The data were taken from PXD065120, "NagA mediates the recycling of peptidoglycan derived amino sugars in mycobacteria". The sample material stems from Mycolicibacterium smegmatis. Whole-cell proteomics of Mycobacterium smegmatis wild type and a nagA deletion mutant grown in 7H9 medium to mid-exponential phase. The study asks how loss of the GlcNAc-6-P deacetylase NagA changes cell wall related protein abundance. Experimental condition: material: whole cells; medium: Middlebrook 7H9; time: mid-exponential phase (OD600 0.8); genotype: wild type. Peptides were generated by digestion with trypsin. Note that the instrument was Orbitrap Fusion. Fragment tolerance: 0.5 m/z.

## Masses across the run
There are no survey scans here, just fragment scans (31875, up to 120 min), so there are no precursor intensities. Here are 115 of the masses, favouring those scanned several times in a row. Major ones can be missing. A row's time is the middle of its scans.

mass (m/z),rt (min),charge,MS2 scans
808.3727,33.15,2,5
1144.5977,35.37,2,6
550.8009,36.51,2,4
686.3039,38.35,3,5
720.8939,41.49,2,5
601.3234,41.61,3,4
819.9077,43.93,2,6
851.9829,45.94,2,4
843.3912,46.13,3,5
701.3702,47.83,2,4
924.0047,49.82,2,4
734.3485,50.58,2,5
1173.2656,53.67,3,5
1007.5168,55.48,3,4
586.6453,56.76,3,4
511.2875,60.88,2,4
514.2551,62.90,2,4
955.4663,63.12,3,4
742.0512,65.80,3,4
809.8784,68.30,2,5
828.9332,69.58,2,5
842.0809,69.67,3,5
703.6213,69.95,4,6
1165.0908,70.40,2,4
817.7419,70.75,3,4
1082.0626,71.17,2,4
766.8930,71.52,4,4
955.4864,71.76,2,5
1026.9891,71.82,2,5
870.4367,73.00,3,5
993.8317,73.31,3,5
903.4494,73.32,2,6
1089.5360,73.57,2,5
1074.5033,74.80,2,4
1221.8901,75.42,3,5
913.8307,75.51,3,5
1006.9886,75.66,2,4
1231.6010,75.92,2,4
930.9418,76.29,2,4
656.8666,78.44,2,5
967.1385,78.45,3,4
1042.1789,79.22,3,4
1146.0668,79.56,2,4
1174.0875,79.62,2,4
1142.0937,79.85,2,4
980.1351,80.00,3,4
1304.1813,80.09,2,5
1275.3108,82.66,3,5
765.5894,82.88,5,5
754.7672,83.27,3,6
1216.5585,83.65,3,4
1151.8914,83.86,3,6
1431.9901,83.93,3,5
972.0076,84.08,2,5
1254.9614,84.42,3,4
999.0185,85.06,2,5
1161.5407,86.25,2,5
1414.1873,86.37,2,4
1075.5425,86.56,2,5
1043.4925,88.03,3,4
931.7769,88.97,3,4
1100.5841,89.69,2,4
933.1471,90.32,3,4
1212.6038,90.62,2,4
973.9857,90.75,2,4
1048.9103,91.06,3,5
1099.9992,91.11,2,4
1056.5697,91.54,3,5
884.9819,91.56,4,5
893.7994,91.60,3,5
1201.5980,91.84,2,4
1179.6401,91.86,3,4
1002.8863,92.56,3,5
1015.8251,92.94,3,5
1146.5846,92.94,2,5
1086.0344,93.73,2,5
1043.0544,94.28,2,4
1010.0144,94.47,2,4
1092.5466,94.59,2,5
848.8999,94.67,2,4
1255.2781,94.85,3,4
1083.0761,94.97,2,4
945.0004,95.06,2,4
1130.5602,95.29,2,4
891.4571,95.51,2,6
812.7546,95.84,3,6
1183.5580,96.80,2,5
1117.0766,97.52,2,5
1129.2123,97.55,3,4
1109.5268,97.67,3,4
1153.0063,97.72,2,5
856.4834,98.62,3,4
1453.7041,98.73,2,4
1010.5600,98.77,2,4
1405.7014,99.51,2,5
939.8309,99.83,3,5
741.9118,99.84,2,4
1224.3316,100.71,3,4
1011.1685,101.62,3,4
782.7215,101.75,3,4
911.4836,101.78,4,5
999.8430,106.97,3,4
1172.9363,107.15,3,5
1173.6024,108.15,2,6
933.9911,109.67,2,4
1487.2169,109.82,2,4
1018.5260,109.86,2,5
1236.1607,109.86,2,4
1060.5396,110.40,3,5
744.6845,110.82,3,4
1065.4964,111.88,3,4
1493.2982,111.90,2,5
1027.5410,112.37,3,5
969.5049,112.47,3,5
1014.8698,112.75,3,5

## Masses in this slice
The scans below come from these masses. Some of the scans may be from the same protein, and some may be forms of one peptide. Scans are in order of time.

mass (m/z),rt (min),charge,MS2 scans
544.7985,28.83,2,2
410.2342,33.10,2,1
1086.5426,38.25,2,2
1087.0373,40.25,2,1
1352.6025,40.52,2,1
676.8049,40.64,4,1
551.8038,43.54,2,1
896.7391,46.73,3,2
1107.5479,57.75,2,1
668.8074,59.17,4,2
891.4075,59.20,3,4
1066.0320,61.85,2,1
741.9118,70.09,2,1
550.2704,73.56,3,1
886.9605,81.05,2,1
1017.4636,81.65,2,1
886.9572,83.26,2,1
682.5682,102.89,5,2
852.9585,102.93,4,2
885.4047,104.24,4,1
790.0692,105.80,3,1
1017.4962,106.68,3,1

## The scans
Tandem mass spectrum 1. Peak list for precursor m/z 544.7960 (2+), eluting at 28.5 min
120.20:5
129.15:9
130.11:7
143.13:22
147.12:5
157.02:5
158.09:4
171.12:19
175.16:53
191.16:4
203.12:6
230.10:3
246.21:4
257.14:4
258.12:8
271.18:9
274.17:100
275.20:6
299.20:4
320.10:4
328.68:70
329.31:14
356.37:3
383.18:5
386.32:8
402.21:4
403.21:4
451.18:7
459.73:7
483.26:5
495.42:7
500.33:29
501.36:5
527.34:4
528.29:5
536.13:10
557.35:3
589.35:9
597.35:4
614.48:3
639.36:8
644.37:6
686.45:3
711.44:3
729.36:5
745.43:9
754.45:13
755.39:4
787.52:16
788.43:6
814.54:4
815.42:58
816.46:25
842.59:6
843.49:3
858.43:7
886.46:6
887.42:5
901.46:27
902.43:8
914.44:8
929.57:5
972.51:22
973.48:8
Assigned peaks:
  175.16 y1 +R
  274.17 y2 +V
  403.21 y3 +E
  500.33 y4 +P
  328.68 y5^2 +R
  459.73 y7^2 +FD
  495.42 y8^2 +A
  171.12 b2 +VA
  589.35 b5 +FDR
  686.45 b6 +P
  815.42 b7 +E
  914.44 b8 +V
  157.02 y1-H2O
  257.14 y2-NH3
  483.26 y4-NH3
  639.36 y5-NH3
  754.45 y6-NH3
  901.46 y7-NH3
  972.51 y8-NH3
  143.13 a2
  886.46 a8
  536.13 prec-H2O^2
  120.20 Imm-F
  501.36 y4 13C
  755.39 y6-NH3 13C
  816.46 b7 13C
  902.43 y7-NH3 13C
  973.48 y8-NH3 13C
Ranking:
1) VAFDRPEVR: secure
Source protein: 1,4-dihydroxy-2-naphthoyl-CoA synthase (menB, A0QRD3)

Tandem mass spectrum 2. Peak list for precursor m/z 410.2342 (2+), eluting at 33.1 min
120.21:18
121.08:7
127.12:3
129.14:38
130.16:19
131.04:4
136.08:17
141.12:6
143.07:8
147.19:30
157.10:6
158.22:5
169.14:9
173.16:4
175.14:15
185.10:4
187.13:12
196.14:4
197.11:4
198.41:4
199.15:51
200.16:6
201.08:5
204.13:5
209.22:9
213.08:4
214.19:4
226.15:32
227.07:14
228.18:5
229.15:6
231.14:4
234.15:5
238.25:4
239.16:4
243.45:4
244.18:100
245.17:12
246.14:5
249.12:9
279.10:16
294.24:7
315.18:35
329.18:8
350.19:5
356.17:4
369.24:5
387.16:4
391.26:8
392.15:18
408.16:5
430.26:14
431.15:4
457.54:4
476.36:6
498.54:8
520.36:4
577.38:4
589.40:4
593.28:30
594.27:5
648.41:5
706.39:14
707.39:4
Assigned peaks:
  147.19 y1 +K
  244.18 y2 +P
  315.18 y3 +A
  430.26 y4 +D
  593.28 y5 +Y
  706.39 y6 +L
  129.14 y1-H2O
  226.15 y2-H2O
  209.22 b2-H2O
  199.15 a2
  136.08 Imm-Y
  431.15 y4 13C
  594.27 y5 13C
  707.39 y6 13C
Ranking:
1) LLYDAPK: secure
Source protein: Methylmalonyl CoA epimerase (MSMEI_4794, I7G6C1)

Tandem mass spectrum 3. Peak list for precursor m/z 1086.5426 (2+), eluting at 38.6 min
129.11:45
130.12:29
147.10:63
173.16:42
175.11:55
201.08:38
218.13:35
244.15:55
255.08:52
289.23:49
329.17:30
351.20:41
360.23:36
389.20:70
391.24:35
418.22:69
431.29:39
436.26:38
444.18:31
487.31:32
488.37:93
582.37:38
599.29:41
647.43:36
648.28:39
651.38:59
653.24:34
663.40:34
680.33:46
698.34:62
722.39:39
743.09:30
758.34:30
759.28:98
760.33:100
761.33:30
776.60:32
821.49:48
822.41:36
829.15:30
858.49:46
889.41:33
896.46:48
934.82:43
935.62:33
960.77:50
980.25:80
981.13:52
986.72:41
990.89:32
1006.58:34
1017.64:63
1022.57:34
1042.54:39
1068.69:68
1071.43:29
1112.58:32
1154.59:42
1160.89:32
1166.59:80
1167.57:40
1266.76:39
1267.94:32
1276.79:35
Assigned peaks:
  147.10 y1 +K
  218.13 y2 +A
  289.23 y3 +A
  360.23 y4 +A
  431.29 y5 +A
  647.43 y7 +TD
  1017.64 y11
  1154.59 y12 +H
  986.72 y20^2
  201.08 b2 +TV
  329.17 b3 +Q
  444.18 b4 +D
  129.11 y1-H2O
  599.29 b6-NH3
  173.16 a2
Ranking:
1) TVQDATATETHGVTLTDAAAAK: secure
Source protein: HesB/YadR/YfhF family protein (MSMEG_4272, A0R061)

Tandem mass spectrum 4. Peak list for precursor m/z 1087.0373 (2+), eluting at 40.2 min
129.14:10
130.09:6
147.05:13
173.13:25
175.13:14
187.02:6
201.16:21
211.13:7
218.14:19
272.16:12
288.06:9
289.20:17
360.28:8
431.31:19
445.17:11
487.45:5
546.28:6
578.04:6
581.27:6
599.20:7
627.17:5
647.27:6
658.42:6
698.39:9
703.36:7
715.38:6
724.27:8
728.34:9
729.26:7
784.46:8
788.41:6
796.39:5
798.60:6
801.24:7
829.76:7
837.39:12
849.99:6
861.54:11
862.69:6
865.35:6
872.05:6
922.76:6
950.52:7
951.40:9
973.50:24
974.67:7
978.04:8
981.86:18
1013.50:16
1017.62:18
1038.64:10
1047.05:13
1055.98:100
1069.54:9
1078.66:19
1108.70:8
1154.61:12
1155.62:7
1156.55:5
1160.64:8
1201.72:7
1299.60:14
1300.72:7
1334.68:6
Against scan 3, the neutral mass is about 0.99 Da heavier. The peaks in common include scan 3's y1, y2, y3, y4, y5, y7, y11 and y12.
Assigned peaks:
  147.05 y1 +K
  218.14 y2 +A
  289.20 y3 +A
  360.28 y4 +A
  431.31 y5 +A
  546.28 y6 +D
  647.27 y7 +T
  861.54 y9 +TL
  1017.62 y11 +GV
  1154.61 y12 +H
  578.04 y12^2
  201.16 b2 +TV
  445.17 b4 +Q(+0.98)D
  1156.55 b11
  129.14 y1-H2O
  272.16 y3-NH3
  599.20 b6-H2O
  173.13 a2
  862.69 y9 13C
  1155.62 y12 13C
Ranking:
1) TVQ(+0.98)DATATETHGVTLTDAAAAK: favoured
2) TVQDATATETHGVTLTDAAAAK picked at isotope +1: outside chance
The extra dalton could be deamidation or an isotope peak.
Source protein: HesB/YadR/YfhF family protein (MSMEG_4272, A0R061)

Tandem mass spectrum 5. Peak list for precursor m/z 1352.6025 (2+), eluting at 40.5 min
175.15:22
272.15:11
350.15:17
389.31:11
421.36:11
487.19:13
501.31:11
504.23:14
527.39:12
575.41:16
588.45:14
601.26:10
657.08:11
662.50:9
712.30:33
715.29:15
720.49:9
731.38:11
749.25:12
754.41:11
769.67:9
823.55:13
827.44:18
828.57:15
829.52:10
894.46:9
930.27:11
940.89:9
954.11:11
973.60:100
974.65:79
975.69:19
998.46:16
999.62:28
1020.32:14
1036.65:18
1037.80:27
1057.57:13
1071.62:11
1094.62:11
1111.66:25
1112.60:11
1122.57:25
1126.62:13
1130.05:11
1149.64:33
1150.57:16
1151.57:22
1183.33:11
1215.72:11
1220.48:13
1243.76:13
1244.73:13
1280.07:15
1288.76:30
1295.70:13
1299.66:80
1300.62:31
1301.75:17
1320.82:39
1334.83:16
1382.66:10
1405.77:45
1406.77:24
Assigned peaks:
  389.31 y3 +LEK
  504.23 y4 +D
  575.41 y5 +A
  712.30 y6 +H
  827.44 y7 +D
  350.15 b3 +AYD
  421.36 b4 +A
  487.19 y4-NH3
  1149.64 b21-H2O^2
Ranking:
1) AYDAQTM(+15.99)HQM(+15.99)GAVNEVVDHADLEK: probable
Source protein: 1,4-dihydroxy-2-naphthoyl-CoA synthase (menB, A0QRD3)

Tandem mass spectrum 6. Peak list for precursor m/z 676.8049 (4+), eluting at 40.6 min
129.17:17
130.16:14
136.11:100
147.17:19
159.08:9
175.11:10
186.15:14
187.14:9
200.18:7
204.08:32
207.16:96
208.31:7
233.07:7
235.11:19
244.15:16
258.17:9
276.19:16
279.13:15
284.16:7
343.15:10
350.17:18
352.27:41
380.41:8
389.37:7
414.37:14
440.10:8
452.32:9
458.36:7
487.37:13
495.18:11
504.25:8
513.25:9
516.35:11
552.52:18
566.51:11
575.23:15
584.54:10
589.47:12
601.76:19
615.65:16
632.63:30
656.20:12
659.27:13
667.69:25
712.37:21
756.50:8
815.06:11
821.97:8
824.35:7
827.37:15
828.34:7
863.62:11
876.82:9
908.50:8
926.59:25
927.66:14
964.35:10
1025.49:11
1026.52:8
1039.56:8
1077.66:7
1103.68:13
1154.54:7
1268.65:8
Same neutral mass as scan 5, at another charge and at about the same time. Recurring here: that scan's b3, y3, y4, y5, y6 and y7.
Assigned peaks:
  147.17 y1 +K
  276.19 y2 +E
  389.37 y3 +L
  504.25 y4 +D
  575.23 y5 +A
  712.37 y6 +H
  827.37 y7 +D
  414.37 y7^2
  926.59 y8 +V
  1025.49 y9 +V
  513.25 y9^2
  1154.54 y10 +E
  1268.65 y11 +N
  821.97 y15^2
  824.35 y22^3
  235.11 b2 +AY
  350.17 b3 +D
  129.17 y1-H2O
  258.17 y2-H2O
  908.50 y8-H2O
  207.16 a2
  136.11 Imm-Y
  828.34 y7 13C
  927.66 y8 13C
  1026.52 y9 13C
Ranking:
1) AYDAQTM(+15.99)HQM(+15.99)GAVNEVVDHADLEK: secure
Source protein: 1,4-dihydroxy-2-naphthoyl-CoA synthase (menB, A0QRD3)

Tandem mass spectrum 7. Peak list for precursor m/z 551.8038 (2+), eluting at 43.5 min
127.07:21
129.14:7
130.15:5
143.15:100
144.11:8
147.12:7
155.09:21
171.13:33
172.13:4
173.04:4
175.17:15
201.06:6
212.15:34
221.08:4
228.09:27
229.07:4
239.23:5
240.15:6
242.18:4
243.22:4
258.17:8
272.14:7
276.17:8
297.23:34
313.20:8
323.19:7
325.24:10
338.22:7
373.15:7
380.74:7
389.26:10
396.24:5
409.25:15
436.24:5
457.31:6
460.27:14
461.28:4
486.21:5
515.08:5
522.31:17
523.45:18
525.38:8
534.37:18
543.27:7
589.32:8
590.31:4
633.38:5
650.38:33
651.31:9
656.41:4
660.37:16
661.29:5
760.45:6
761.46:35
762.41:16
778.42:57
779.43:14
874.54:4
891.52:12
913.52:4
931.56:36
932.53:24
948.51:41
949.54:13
Assigned peaks:
  175.17 y1 +R
  338.22 y2 +Y
  409.25 y3 +A
  522.31 y4 +L
  650.38 y5 +Q
  778.42 y6 +Q
  891.52 y7 +L
  948.51 y8 +G
  523.45 y9^2 +P
  155.09 b2 +GP
  212.15 b3 +G
  325.24 b4 +L
  633.38 y5-NH3
  760.45 y6-H2O
  761.46 y6-NH3
  874.54 y7-NH3
  931.56 y8-NH3
  436.24 b5-NH3
  127.07 a2
  297.23 a4
  651.31 y5 13C
  762.41 y6-NH3 13C
  779.43 y6 13C
  932.53 y8-NH3 13C
  949.54 y8 13C
Ranking:
1) GPGLQQLAYR: secure
Source protein: Methylmalonyl CoA epimerase (MSMEI_4794, I7G6C1)

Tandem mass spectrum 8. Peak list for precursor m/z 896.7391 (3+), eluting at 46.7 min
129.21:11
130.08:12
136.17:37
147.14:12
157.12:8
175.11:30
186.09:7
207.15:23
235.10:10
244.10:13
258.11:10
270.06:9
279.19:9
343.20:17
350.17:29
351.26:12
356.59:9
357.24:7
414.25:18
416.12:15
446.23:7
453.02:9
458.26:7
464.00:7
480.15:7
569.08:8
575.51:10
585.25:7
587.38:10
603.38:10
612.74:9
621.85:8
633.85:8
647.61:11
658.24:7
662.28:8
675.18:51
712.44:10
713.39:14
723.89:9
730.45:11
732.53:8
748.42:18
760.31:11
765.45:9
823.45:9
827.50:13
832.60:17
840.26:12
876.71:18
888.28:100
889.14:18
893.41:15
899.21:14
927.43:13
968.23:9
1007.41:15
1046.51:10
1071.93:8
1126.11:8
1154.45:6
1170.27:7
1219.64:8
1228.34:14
Relative to scan 5, this peptide measures about 15.99 Da lighter. The peaks in common include scan 5's b3, y5, y6 and y7.
Assigned peaks:
  147.14 y1 +K
  575.51 y5
  712.44 y6 +H
  827.50 y7 +D
  414.25 y7^2
  464.00 y8^2 +V
  1154.45 y10 +EV
  748.42 y14^2
  1170.27 y21^2
  235.10 b2 +AY
  350.17 b3 +D
  1046.51 b9
  832.60 b15^2
  129.21 y1-H2O
  130.08 y1-NH3
  258.11 y2-H2O
  823.45 b15-H2O^2
  207.15 a2
  136.17 Imm-Y
Ranking:
1) AYDAQTMHQM(+15.99)GAVNEVVDHADLEK: favoured
2) AYDAQTM(+15.99)HQMGAVNEVVDHADLEK: outside chance
The peaks do not settle the modification site.
Source protein: 1,4-dihydroxy-2-naphthoyl-CoA synthase (menB, A0QRD3)

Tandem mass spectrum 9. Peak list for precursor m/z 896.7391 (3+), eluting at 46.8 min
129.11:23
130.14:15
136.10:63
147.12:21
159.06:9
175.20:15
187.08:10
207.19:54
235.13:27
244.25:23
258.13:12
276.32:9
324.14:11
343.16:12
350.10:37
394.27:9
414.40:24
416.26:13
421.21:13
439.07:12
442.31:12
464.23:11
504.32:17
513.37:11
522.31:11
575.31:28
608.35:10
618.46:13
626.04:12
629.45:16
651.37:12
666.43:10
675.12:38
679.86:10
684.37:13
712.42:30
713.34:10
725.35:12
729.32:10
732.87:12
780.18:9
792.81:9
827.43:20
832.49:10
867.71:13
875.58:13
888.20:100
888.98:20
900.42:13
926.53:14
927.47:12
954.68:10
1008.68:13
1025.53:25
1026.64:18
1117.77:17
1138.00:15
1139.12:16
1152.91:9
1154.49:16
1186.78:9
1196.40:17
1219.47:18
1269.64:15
Relative to scan 5, this peptide measures about 15.99 Da lighter. Recurring here: scan 5's b3, b4, y4, y5, y6 and y7.
Assigned peaks:
  147.12 y1 +K
  504.32 y4 +DLE
  575.31 y5 +A
  712.42 y6 +H
  827.43 y7 +D
  414.40 y7^2
  926.53 y8 +V
  1025.53 y9 +V
  513.37 y9^2
  1154.49 y10 +E
  684.37 y12^2 +VN
  954.68 y17^2
  235.13 b2 +AY
  350.10 b3 +D
  421.21 b4 +A
  832.49 b15^2
  729.32 b20^3
  129.11 y1-H2O
  258.13 y2-H2O
  900.42 b8-H2O
  207.19 a2
  136.10 Imm-Y
  713.34 y6 13C
  1026.64 y9 13C
Ranking:
1) AYDAQTMHQM(+15.99)GAVNEVVDHADLEK: favoured
2) AYDAQTM(+15.99)HQMGAVNEVVDHADLEK: outside chance
The peaks do not settle the modification site.
Source protein: 1,4-dihydroxy-2-naphthoyl-CoA synthase (menB, A0QRD3)

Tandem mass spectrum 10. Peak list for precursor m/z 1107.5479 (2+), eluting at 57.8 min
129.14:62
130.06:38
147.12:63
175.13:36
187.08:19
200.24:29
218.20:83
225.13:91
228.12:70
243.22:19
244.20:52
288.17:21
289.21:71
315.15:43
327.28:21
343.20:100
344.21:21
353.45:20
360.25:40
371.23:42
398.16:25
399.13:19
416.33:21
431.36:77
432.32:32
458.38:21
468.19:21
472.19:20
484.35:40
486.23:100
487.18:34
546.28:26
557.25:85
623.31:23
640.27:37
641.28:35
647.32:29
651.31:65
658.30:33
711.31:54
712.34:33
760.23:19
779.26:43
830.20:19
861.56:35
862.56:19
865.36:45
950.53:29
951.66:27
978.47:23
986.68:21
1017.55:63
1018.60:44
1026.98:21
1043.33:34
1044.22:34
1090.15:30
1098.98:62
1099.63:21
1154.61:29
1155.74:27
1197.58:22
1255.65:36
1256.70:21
Relative to scan 3, this peptide measures about 42.01 Da heavier. Recurring here: that scan's y2, y3, y4, y5, y7, y11, y12 and y20^2. Shifted by that mass: that scan's b2 to 243.22, b3 to 371.23, b4 to 486.23.
Assigned peaks:
  147.12 y1 +K
  218.20 y2 +A
  289.21 y3 +A
  360.25 y4 +A
  431.36 y5 +A
  546.28 y6 +D
  647.32 y7 +T
  861.56 y9 +TL
  1017.55 y11 +GV
  1154.61 y12 +H
  1255.65 y13 +T
  779.26 y16^2 +ATE
  986.68 y20^2
  243.22 b2 +(+42.01)-TV
  371.23 b3 +Q
  486.23 b4 +D
  557.25 b5 +A
  658.30 b6 +T
  1197.58 b11
  129.14 y1-H2O
  200.24 y2-H2O
  225.13 b2-H2O
  468.19 b4-H2O
  640.27 b6-H2O
  711.31 b7-H2O
  343.20 a3
  487.18 b4 13C
  862.56 y9 13C
  1018.60 y11 13C
  1256.70 y13 13C
Ranking:
1) (+42.01)-TVQDATATETHGVTLTDAAAAK: secure
Source protein: HesB/YadR/YfhF family protein (MSMEG_4272, A0R061)

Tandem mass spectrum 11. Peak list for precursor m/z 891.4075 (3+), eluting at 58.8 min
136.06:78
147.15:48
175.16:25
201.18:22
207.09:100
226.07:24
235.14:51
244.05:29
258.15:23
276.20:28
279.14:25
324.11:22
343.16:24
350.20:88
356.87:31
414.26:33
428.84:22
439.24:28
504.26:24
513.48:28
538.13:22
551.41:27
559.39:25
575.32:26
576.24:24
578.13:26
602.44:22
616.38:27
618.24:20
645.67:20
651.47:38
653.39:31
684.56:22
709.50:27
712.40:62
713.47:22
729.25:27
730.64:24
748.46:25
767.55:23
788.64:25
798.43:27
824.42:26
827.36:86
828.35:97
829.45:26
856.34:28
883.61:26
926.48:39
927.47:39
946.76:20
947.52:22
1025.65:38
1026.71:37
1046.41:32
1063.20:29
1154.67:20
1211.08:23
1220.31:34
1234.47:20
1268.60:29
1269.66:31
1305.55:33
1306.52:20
Compared with scan 5, this peptide measures about 31.99 Da lighter. Recurring here: that scan's b3, y4, y5, y6 and y7.
Assigned peaks:
  147.15 y1 +K
  276.20 y2 +E
  504.26 y4 +DL
  575.32 y5 +A
  712.40 y6 +H
  356.87 y6^2
  827.36 y7 +D
  414.26 y7^2
  926.48 y8 +V
  1025.65 y9 +V
  513.48 y9^2
  1154.67 y10 +E
  1268.60 y11 +N
  684.56 y12^2 +V
  748.46 y14^2 +GA
  946.76 y17^2 +HQM
  235.14 b2 +AY
  350.20 b3 +D
  1046.41 b9
  1234.47 b11 +MG
  618.24 b11^2
  1305.55 b12 +A
  653.39 b12^2
  824.42 b15^2 +VNE
  258.15 y2-H2O
  207.09 a2
  136.06 Imm-Y
  713.47 y6 13C
  1306.52 b12 13C
Ranking:
1) AYDAQTMHQMGAVNEVVDHADLEK: secure
Source protein: 1,4-dihydroxy-2-naphthoyl-CoA synthase (menB, A0QRD3)

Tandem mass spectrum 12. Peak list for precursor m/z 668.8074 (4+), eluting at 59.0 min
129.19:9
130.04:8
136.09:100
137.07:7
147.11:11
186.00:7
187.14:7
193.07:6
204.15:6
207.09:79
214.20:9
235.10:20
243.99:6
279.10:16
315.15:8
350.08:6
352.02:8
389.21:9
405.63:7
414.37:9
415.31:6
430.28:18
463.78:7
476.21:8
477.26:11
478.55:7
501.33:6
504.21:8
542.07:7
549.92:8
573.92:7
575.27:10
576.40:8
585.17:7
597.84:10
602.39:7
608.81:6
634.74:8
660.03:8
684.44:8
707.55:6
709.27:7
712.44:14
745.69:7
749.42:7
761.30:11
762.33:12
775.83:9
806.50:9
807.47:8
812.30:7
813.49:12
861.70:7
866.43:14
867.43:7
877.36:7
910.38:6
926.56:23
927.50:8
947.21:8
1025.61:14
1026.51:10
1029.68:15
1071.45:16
Same neutral mass as scan 11, in a different charge state and at about the same time. The peaks in common include that scan's y1, y4, y5, y6, y7^2, y8, y9 and y12^2.
Assigned peaks:
  147.11 y1 +K
  389.21 y3 +LE
  504.21 y4 +D
  575.27 y5 +A
  712.44 y6 +H
  414.37 y7^2 +D
  926.56 y8 +V
  463.78 y8^2
  1025.61 y9 +V
  684.44 y12^2 +VNE
  235.10 b2 +AY
  350.08 b3 +D
  762.33 b21^3
  129.19 y1-H2O
  207.09 a2
  136.09 Imm-Y
  927.50 y8 13C
  1026.51 y9 13C
Ranking:
1) AYDAQTMHQMGAVNEVVDHADLEK: secure
Source protein: 1,4-dihydroxy-2-naphthoyl-CoA synthase (menB, A0QRD3)

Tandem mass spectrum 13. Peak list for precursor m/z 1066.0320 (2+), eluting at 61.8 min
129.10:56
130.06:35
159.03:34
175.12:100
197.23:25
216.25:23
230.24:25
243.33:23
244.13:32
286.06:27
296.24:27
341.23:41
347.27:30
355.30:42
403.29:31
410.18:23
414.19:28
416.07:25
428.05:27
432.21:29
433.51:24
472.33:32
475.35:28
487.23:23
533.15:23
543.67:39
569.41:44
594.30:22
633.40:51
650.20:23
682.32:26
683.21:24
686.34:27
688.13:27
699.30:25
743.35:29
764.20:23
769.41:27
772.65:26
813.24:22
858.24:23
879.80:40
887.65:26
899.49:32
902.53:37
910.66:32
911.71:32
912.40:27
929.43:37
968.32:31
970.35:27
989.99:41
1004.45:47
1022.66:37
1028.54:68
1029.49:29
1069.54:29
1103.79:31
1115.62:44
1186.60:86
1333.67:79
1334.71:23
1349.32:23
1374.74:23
Assigned peaks:
  175.12 y1 +R
  475.35 y3 +YH
  633.40 y5 +SA
  1028.54 y9
  1115.62 y10 +S
  1186.60 y11 +A
  594.30 y11^2
  1333.67 y12 +F
  414.19 b4
  699.30 b7 +GEV
  682.32 b7-NH3
  1029.49 y9 13C
  1334.71 y12 13C
Ranking:
1) LNEGGEVVFASPNAISAYHR: secure
Source protein: Sensor histidine kinase PdtaS (pdtaS, A0QTP6)

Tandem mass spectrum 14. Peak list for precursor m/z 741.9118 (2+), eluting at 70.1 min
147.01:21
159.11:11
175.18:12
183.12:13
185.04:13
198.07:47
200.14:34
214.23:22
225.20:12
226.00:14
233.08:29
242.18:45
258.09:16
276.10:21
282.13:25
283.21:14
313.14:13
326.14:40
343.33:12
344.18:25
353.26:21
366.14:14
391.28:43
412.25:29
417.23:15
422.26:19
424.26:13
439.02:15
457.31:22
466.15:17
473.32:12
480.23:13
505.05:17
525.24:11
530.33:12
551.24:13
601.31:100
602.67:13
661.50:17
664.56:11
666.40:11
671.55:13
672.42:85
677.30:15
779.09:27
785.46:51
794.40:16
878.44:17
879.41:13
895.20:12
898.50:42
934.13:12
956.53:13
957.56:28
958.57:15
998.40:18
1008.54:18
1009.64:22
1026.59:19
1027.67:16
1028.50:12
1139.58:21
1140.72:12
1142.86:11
Assigned peaks:
  147.01 y1 +K
  276.10 y2 +E
  391.28 y3 +D
  601.31 y5 +PI
  672.42 y6 +A
  785.46 y7 +L
  898.50 y8 +L
  1026.59 y9 +Q
  1139.58 y10 +I
  344.18 b4
  457.31 b5 +I
  258.09 y2-H2O
  1008.54 y9-H2O
  198.07 b3-H2O
  326.14 b4-H2O
  794.40 b8-NH3
  1140.72 y10 13C
Ranking:
1) GSAQIQLLAPIDEK: secure
Source protein: Methylmalonyl CoA epimerase (MSMEI_4794, I7G6C1)

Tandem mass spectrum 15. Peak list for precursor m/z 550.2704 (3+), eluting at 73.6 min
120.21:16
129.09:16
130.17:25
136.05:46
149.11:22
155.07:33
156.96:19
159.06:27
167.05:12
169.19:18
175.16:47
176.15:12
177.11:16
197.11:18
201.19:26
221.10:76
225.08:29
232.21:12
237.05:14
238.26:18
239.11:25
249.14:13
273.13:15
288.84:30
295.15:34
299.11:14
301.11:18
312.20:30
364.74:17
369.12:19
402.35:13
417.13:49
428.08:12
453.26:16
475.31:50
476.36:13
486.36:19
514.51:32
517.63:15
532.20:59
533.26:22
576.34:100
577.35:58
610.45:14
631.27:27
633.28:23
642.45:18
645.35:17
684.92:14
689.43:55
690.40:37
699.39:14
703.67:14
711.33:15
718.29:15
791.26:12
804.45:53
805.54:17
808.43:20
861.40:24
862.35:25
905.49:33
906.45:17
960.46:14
Assigned peaks:
  175.16 y1 +R
  312.20 y2 +H
  475.31 y3 +Y
  238.26 y3^2
  576.34 y4 +T
  288.84 y4^2
  689.43 y5 +I
  804.45 y6 +D
  905.49 y7 +T
  453.26 y7^2
  417.13 y10^3 +DDL
  517.63 y13^3 +PGF
  197.11 b2 +VP
  631.27 b6
  960.46 b9 +LTD
  295.15 y2-NH3
  169.19 a2
  120.21 Imm-F
  136.05 Imm-Y
  476.36 y3 13C
  805.54 y6 13C
  906.45 y7 13C
Ranking:
1) VPGFDDLTDITYHR: secure
Source protein: 1,4-dihydroxy-2-naphthoyl-CoA synthase (menB, A0QRD3)

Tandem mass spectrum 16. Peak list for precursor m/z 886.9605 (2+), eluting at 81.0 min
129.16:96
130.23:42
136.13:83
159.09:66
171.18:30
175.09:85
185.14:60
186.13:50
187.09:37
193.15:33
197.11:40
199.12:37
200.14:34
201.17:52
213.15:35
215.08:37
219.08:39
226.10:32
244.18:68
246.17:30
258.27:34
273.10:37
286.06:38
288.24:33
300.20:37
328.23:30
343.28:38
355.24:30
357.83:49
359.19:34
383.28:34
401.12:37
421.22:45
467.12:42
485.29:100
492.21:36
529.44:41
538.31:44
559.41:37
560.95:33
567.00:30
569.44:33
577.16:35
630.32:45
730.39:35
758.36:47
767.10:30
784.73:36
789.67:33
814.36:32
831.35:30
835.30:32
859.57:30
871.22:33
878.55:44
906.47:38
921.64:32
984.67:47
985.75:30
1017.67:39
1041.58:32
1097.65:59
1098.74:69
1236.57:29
Assigned peaks:
  244.18 y2 +PK
  485.29 y5 +GPS
  758.36 y8 +TGN(+0.98)
  984.67 y10 +LL
  1097.65 y11 +I
  219.08 b2 +MS
  421.22 b4 +SD
  577.16 b6 +VG
  129.16 y1-H2O
  1236.57 y13-NH3
  985.75 y10 13C
Ranking:
1) MSSDVGVILLTGN(+0.98)GPSPK: probable
Source protein: 1,4-dihydroxy-2-naphthoyl-CoA synthase (menB, A0QRD3)

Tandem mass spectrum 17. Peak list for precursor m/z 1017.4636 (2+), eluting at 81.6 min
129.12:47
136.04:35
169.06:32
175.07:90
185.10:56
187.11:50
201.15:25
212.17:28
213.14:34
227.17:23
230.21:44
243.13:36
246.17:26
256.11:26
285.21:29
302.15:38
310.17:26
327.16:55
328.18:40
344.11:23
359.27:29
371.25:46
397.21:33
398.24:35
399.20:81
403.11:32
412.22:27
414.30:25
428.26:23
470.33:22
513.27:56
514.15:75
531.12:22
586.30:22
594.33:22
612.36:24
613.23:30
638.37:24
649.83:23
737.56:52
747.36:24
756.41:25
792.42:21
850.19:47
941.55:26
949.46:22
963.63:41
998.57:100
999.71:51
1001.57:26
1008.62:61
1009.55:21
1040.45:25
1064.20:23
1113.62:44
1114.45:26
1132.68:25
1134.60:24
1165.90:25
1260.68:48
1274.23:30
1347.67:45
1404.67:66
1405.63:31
Assigned peaks:
  175.07 y1 +R
  246.17 y2 +A
  359.27 y3 +L
  737.56 y7
  941.55 y9 +GF
  998.57 y10 +G
  1113.62 y11 +D
  1260.68 y12 +F
  1347.67 y13 +S
  1404.67 y14 +G
  230.21 b2 +QT
  531.12 b5 +DAD
  212.17 b2-H2O
  213.14 b2-NH3
  327.16 b3-H2O
  398.24 b4-H2O
  399.20 b4-NH3
  513.27 b5-H2O
  514.15 b5-NH3
  612.36 b6-H2O
  613.23 b6-NH3
  756.41 b8-H2O
  1008.62 prec-H2O^2
  136.04 Imm-Y
  999.71 y10 13C
  1114.45 y11 13C
  1405.63 y14 13C
Ranking:
1) QTDADVGSFDGGFGSAYLAR: secure
Source protein: 1,4-dihydroxy-2-naphthoyl-CoA synthase (menB, A0QRD3)

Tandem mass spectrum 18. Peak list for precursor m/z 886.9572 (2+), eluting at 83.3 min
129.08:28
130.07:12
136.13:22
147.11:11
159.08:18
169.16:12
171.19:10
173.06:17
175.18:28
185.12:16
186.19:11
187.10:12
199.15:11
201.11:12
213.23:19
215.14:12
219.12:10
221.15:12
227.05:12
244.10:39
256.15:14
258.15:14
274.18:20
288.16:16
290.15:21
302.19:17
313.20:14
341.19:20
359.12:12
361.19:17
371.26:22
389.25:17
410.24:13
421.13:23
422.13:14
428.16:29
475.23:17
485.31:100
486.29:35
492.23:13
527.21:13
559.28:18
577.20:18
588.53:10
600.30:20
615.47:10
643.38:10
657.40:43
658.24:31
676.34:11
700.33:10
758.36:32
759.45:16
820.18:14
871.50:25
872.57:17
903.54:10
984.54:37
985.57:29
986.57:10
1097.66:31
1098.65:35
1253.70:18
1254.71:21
The same precursor as scan 16, but 2 min later. Recurring here: scan 16's b2, b4, b6, y2, y5, y8, y10 and y11.
Assigned peaks:
  147.11 y1 +K
  244.10 y2 +P
  428.16 y4 +PS
  485.31 y5 +G
  600.30 y6 +N(+0.98)
  657.40 y7 +G
  758.36 y8 +T
  871.50 y9 +L
  984.54 y10 +L
  1097.66 y11 +I
  1253.70 y13 +GV
  219.12 b2 +MS
  421.13 b4 +SD
  577.20 b6 +VG
  676.34 b7 +V
  129.08 y1-H2O
  313.20 y3-H2O
  410.24 y4-H2O
  201.11 b2-H2O
  288.16 b3-H2O
  559.28 b6-H2O
  1098.65 b11-H2O
  492.23 a5
  486.29 y5 13C
  759.45 y8 13C
  872.57 y9 13C
  985.57 y10 13C
Ranking:
1) MSSDVGVILLTGN(+0.98)GPSPK: secure
Source protein: 1,4-dihydroxy-2-naphthoyl-CoA synthase (menB, A0QRD3)

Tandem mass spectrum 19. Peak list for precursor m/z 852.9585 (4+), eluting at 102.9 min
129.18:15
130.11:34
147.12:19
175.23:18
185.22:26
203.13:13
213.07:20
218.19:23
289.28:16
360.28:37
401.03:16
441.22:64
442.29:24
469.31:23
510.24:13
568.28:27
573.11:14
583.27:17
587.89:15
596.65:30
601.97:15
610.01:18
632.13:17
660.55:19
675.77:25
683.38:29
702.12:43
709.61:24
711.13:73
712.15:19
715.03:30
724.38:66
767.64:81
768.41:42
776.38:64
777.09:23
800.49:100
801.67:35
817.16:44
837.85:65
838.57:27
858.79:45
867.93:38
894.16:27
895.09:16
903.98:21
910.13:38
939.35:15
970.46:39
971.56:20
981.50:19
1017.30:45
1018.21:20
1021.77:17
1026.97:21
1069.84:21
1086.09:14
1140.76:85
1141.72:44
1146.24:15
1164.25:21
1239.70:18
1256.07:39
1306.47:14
Assigned peaks:
  147.12 y1 +K
  218.19 y2 +A
  289.28 y3 +A
  360.28 y4 +A
  800.49 y8
  401.03 y8^2
  970.46 y10 +AV
  1140.76 y12 +GI
  1239.70 y13 +V
  838.57 y17^2
  1026.97 y31^3
  1069.84 y32^3 +E
  203.13 b2 +TT
  469.31 b4 +EH
  568.28 b5 +V
  683.38 b6 +D
  596.65 b11^2
  632.13 b12^2 +A
  675.77 b13^2 +S
  711.13 b14^2 +A
  767.64 b15^2 +L
  817.16 b16^2 +V
  867.93 b17^2 +T
  1017.30 b20^2 +AID
  724.38 b21^3 +H
  776.38 b23^3 +VG
  1256.07 b25^2 +IA
  837.85 b25^3
  129.18 y1-H2O
  1021.77 y21-H2O^2
  185.22 b2-H2O
  894.16 b18-H2O^2
  175.23 a2
  801.67 y8 13C
  971.56 y10 13C
  1141.72 y12 13C
Ranking:
1) TTEHVDARPALASALVTAIDHVGIAVPDLDAAAK: secure
Source protein: Methylmalonyl CoA epimerase (MSMEI_4794, I7G6C1)

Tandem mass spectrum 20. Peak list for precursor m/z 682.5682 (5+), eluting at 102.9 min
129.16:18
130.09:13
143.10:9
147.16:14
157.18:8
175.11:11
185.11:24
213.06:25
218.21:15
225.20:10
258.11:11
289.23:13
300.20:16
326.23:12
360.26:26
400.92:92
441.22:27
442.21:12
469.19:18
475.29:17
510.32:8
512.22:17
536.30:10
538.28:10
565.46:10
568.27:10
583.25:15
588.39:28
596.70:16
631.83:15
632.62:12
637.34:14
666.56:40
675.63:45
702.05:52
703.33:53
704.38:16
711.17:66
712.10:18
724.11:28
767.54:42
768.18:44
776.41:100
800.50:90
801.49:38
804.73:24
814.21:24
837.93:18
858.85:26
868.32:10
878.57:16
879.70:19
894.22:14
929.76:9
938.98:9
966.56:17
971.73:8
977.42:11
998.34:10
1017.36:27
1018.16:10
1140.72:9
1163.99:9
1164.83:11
Same neutral mass as scan 19, at another charge and at about the same time. The peaks in common include scan 19's b23^3, y1, y2, y3, y4, y8, y8^2 and y12.
Assigned peaks:
  147.16 y1 +K
  218.21 y2 +A
  289.23 y3 +A
  360.26 y4 +A
  475.29 y5 +D
  588.39 y6 +L
  703.33 y7 +D
  800.50 y8 +P
  400.92 y8^2
  1140.72 y12
  938.98 y19^2
  469.19 b4
  568.27 b5 +V
  631.83 b12^2
  675.63 b13^2 +S
  711.17 b14^2 +A
  767.54 b15^2 +L
  1163.99 b23^2
  776.41 b23^3
  129.16 y1-H2O
  185.11 b2-H2O
  894.22 b18-H2O^2
  175.11 a2
  1017.36 b20^2 or b30^3
  704.38 y7 13C
  801.49 y8 13C
Ranking:
1) TTEHVDARPALASALVTAIDHVGIAVPDLDAAAK: secure
Source protein: Methylmalonyl CoA epimerase (MSMEI_4794, I7G6C1)

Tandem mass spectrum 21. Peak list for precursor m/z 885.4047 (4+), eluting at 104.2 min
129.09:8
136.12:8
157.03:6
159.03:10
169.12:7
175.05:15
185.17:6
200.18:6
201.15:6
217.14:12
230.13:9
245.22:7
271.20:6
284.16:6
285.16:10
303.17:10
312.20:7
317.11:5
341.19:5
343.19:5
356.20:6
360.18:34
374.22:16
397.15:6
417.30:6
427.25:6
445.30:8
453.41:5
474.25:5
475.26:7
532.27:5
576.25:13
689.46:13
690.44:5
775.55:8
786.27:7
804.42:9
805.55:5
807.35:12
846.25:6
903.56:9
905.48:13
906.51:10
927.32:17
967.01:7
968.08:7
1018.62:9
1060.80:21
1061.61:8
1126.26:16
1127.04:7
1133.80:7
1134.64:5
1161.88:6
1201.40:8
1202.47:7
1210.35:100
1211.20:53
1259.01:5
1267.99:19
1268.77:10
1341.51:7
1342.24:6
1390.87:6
Compared with scan 15, this peptide measures about 1889.80 Da heavier. Recurring here: scan 15's y2, y3, y4, y5, y6, y7 and y7^2.
Assigned peaks:
  312.20 y2 +HR
  475.26 y3 +Y
  576.25 y4 +T
  689.46 y5 +I
  804.42 y6 +D
  905.48 y7 +T
  453.41 y7^2
  1018.62 y8 +L
  775.55 y13^2
  1060.80 y17^2
  1126.26 y18^2 +M
  1161.88 y19^2 +A
  1210.35 y20^2 +P
  807.35 y20^3
  1267.99 y21^2 +D
  1341.51 y22^2 +F
  303.17 b3 +SSQ
  374.22 b4 +A
  445.30 b5 +A
  532.27 b6 +S
  285.16 b3-H2O
  356.20 b4-H2O
  427.25 b5-H2O
  175.05 y1 or b2
  136.12 Imm-Y
  159.03 Imm-W
  690.44 y5 13C
  805.55 y6 13C
Ranking:
1) SSQAASDNPFDPAMWERVPGFDDLTDITYHR: secure
Source protein: 1,4-dihydroxy-2-naphthoyl-CoA synthase (menB, A0QRD3)

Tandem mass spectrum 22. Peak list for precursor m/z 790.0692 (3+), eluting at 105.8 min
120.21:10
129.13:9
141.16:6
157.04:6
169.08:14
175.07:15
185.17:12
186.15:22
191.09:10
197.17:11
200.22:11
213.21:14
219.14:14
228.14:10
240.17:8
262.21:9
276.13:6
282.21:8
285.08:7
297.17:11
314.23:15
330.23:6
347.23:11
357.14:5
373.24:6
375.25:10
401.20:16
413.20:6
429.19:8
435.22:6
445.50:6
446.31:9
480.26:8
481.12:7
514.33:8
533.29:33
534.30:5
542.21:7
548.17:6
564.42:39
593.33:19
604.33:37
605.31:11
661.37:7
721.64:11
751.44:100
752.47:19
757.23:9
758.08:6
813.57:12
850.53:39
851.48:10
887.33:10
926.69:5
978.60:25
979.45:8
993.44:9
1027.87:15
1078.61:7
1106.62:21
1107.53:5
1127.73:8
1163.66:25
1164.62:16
Assigned peaks:
  175.07 y1 +R
  276.13 y2 +T
  347.23 y3 +A
  533.29 y5 +GE
  604.33 y6 +A
  751.44 y7 +F
  850.53 y8 +V
  978.60 y9 +Q
  1163.66 y11 +GQ
  219.14 b2 +FA
  480.26 b4 +FN
  593.33 b5 +L
  993.44 b9
  330.23 y3-NH3
  191.09 a2
  1078.61 a10
  1106.62 y10 or b10
  120.21 Imm-F
  534.30 y5 13C
  605.31 y6 13C
  752.47 y7 13C
  851.48 y8 13C
  979.45 y9 13C
  1164.62 y11 13C
Ranking:
1) FAFNLIDDGLVGQQVFAGEATR: secure
Source protein: 1,4-dihydroxy-2-naphthoyl-CoA synthase (menB, A0QRD3)

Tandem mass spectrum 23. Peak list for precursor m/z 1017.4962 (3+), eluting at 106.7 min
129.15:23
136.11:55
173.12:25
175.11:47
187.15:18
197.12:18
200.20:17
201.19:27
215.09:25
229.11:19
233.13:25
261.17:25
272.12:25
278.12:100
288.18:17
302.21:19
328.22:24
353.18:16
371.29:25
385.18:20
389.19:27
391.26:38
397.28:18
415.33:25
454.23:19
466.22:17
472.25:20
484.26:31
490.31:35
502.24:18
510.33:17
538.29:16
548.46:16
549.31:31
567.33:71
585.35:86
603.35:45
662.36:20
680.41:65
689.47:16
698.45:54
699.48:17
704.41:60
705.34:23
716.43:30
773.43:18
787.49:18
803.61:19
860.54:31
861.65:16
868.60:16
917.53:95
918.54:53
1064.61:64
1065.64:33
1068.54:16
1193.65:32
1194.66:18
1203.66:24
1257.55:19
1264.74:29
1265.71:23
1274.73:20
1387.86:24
Assigned peaks:
  175.11 y1 +R
  389.19 y3 +VD
  490.31 y4 +T
  603.35 y5 +L
  302.21 y5^2
  704.41 y6 +T
  803.61 y7 +V
  860.54 y8 +G
  917.53 y9 +G
  1064.61 y10 +F
  1193.65 y11 +E
  1264.74 y12 +A
  1068.54 y20^2
  278.12 b2 +YN
  391.26 b3 +L
  538.29 b4 +F
  272.12 y2-H2O
  371.29 y3-H2O
  472.25 y4-H2O
  585.35 y5-H2O
  510.33 a4
  1257.55 y23^2 or a10
  136.11 Imm-Y
  705.34 y6 13C
  861.65 y8 13C
  918.54 y9 13C
  1065.64 y10 13C
  1194.66 y11 13C
  1265.71 y12 13C
Ranking:
1) YNLFFDDRTLDGDLTAEFGGVTLTVDR: secure
Source protein: HesB/YadR/YfhF family protein (MSMEG_4272, A0R061)

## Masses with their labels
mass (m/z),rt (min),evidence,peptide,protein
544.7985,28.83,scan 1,VAFDRPEVR,menB
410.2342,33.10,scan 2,LLYDAPK,Methylmalonyl CoA epimerase (I7G6C1)
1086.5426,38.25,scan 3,TVQDATATETHGVTLTDAAAAK,HesB/YadR/YfhF family protein (A0R061)
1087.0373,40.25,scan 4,TVQ(+0.98)DATATETHGVTLTDAAAAK (uncertain),HesB/YadR/YfhF family protein (A0R061)
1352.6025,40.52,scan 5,AYDAQTM(+15.99)HQM(+15.99)GAVNEVVDHADLEK,menB
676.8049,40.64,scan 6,AYDAQTM(+15.99)HQM(+15.99)GAVNEVVDHADLEK,menB
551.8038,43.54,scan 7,GPGLQQLAYR,Methylmalonyl CoA epimerase (I7G6C1)
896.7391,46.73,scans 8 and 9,AYDAQTMHQM(+15.99)GAVNEVVDHADLEK (site uncertain),menB
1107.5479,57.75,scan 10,(+42.01)-TVQDATATETHGVTLTDAAAAK,HesB/YadR/YfhF family protein (A0R061)
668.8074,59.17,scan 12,AYDAQTMHQMGAVNEVVDHADLEK,menB
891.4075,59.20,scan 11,AYDAQTMHQMGAVNEVVDHADLEK,menB
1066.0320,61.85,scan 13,LNEGGEVVFASPNAISAYHR,pdtaS
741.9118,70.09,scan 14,GSAQIQLLAPIDEK,Methylmalonyl CoA epimerase (I7G6C1)
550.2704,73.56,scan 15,VPGFDDLTDITYHR,menB
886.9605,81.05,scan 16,MSSDVGVILLTGN(+0.98)GPSPK,menB
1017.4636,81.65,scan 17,QTDADVGSFDGGFGSAYLAR,menB
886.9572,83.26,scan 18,MSSDVGVILLTGN(+0.98)GPSPK,menB
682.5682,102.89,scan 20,TTEHVDARPALASALVTAIDHVGIAVPDLDAAAK,Methylmalonyl CoA epimerase (I7G6C1)
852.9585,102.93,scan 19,TTEHVDARPALASALVTAIDHVGIAVPDLDAAAK,Methylmalonyl CoA epimerase (I7G6C1)
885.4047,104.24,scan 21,SSQAASDNPFDPAMWERVPGFDDLTDITYHR,menB
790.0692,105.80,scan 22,FAFNLIDDGLVGQQVFAGEATR,menB
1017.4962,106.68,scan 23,YNLFFDDRTLDGDLTAEFGGVTLTVDR,HesB/YadR/YfhF family protein (A0R061)

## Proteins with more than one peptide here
- Scans 1, 5, 6, 8, 9, 11, 12, 15, 16, 17, 18, 21 and 22: 7 peptides of 1,4-dihydroxy-2-naphthoyl-CoA synthase (menB, A0QRD3). These scans cover residues 2-32, 45-53, 73-90, 178-197, 213-236 and 258-279 of its 309 residues.
- Scans 2, 7, 14, 19 and 20: 4 peptides of Methylmalonyl CoA epimerase (MSMEI_4794, I7G6C1). These scans cover residues 2-35, 69-82, 93-102 and 120-126 of its 157 residues.
- Scans 3, 4, 10 and 23: 2 peptides of HesB/YadR/YfhF family protein (MSMEG_4272, A0R061). These scans cover residues 2-23 and 52-78 of its 118 residues.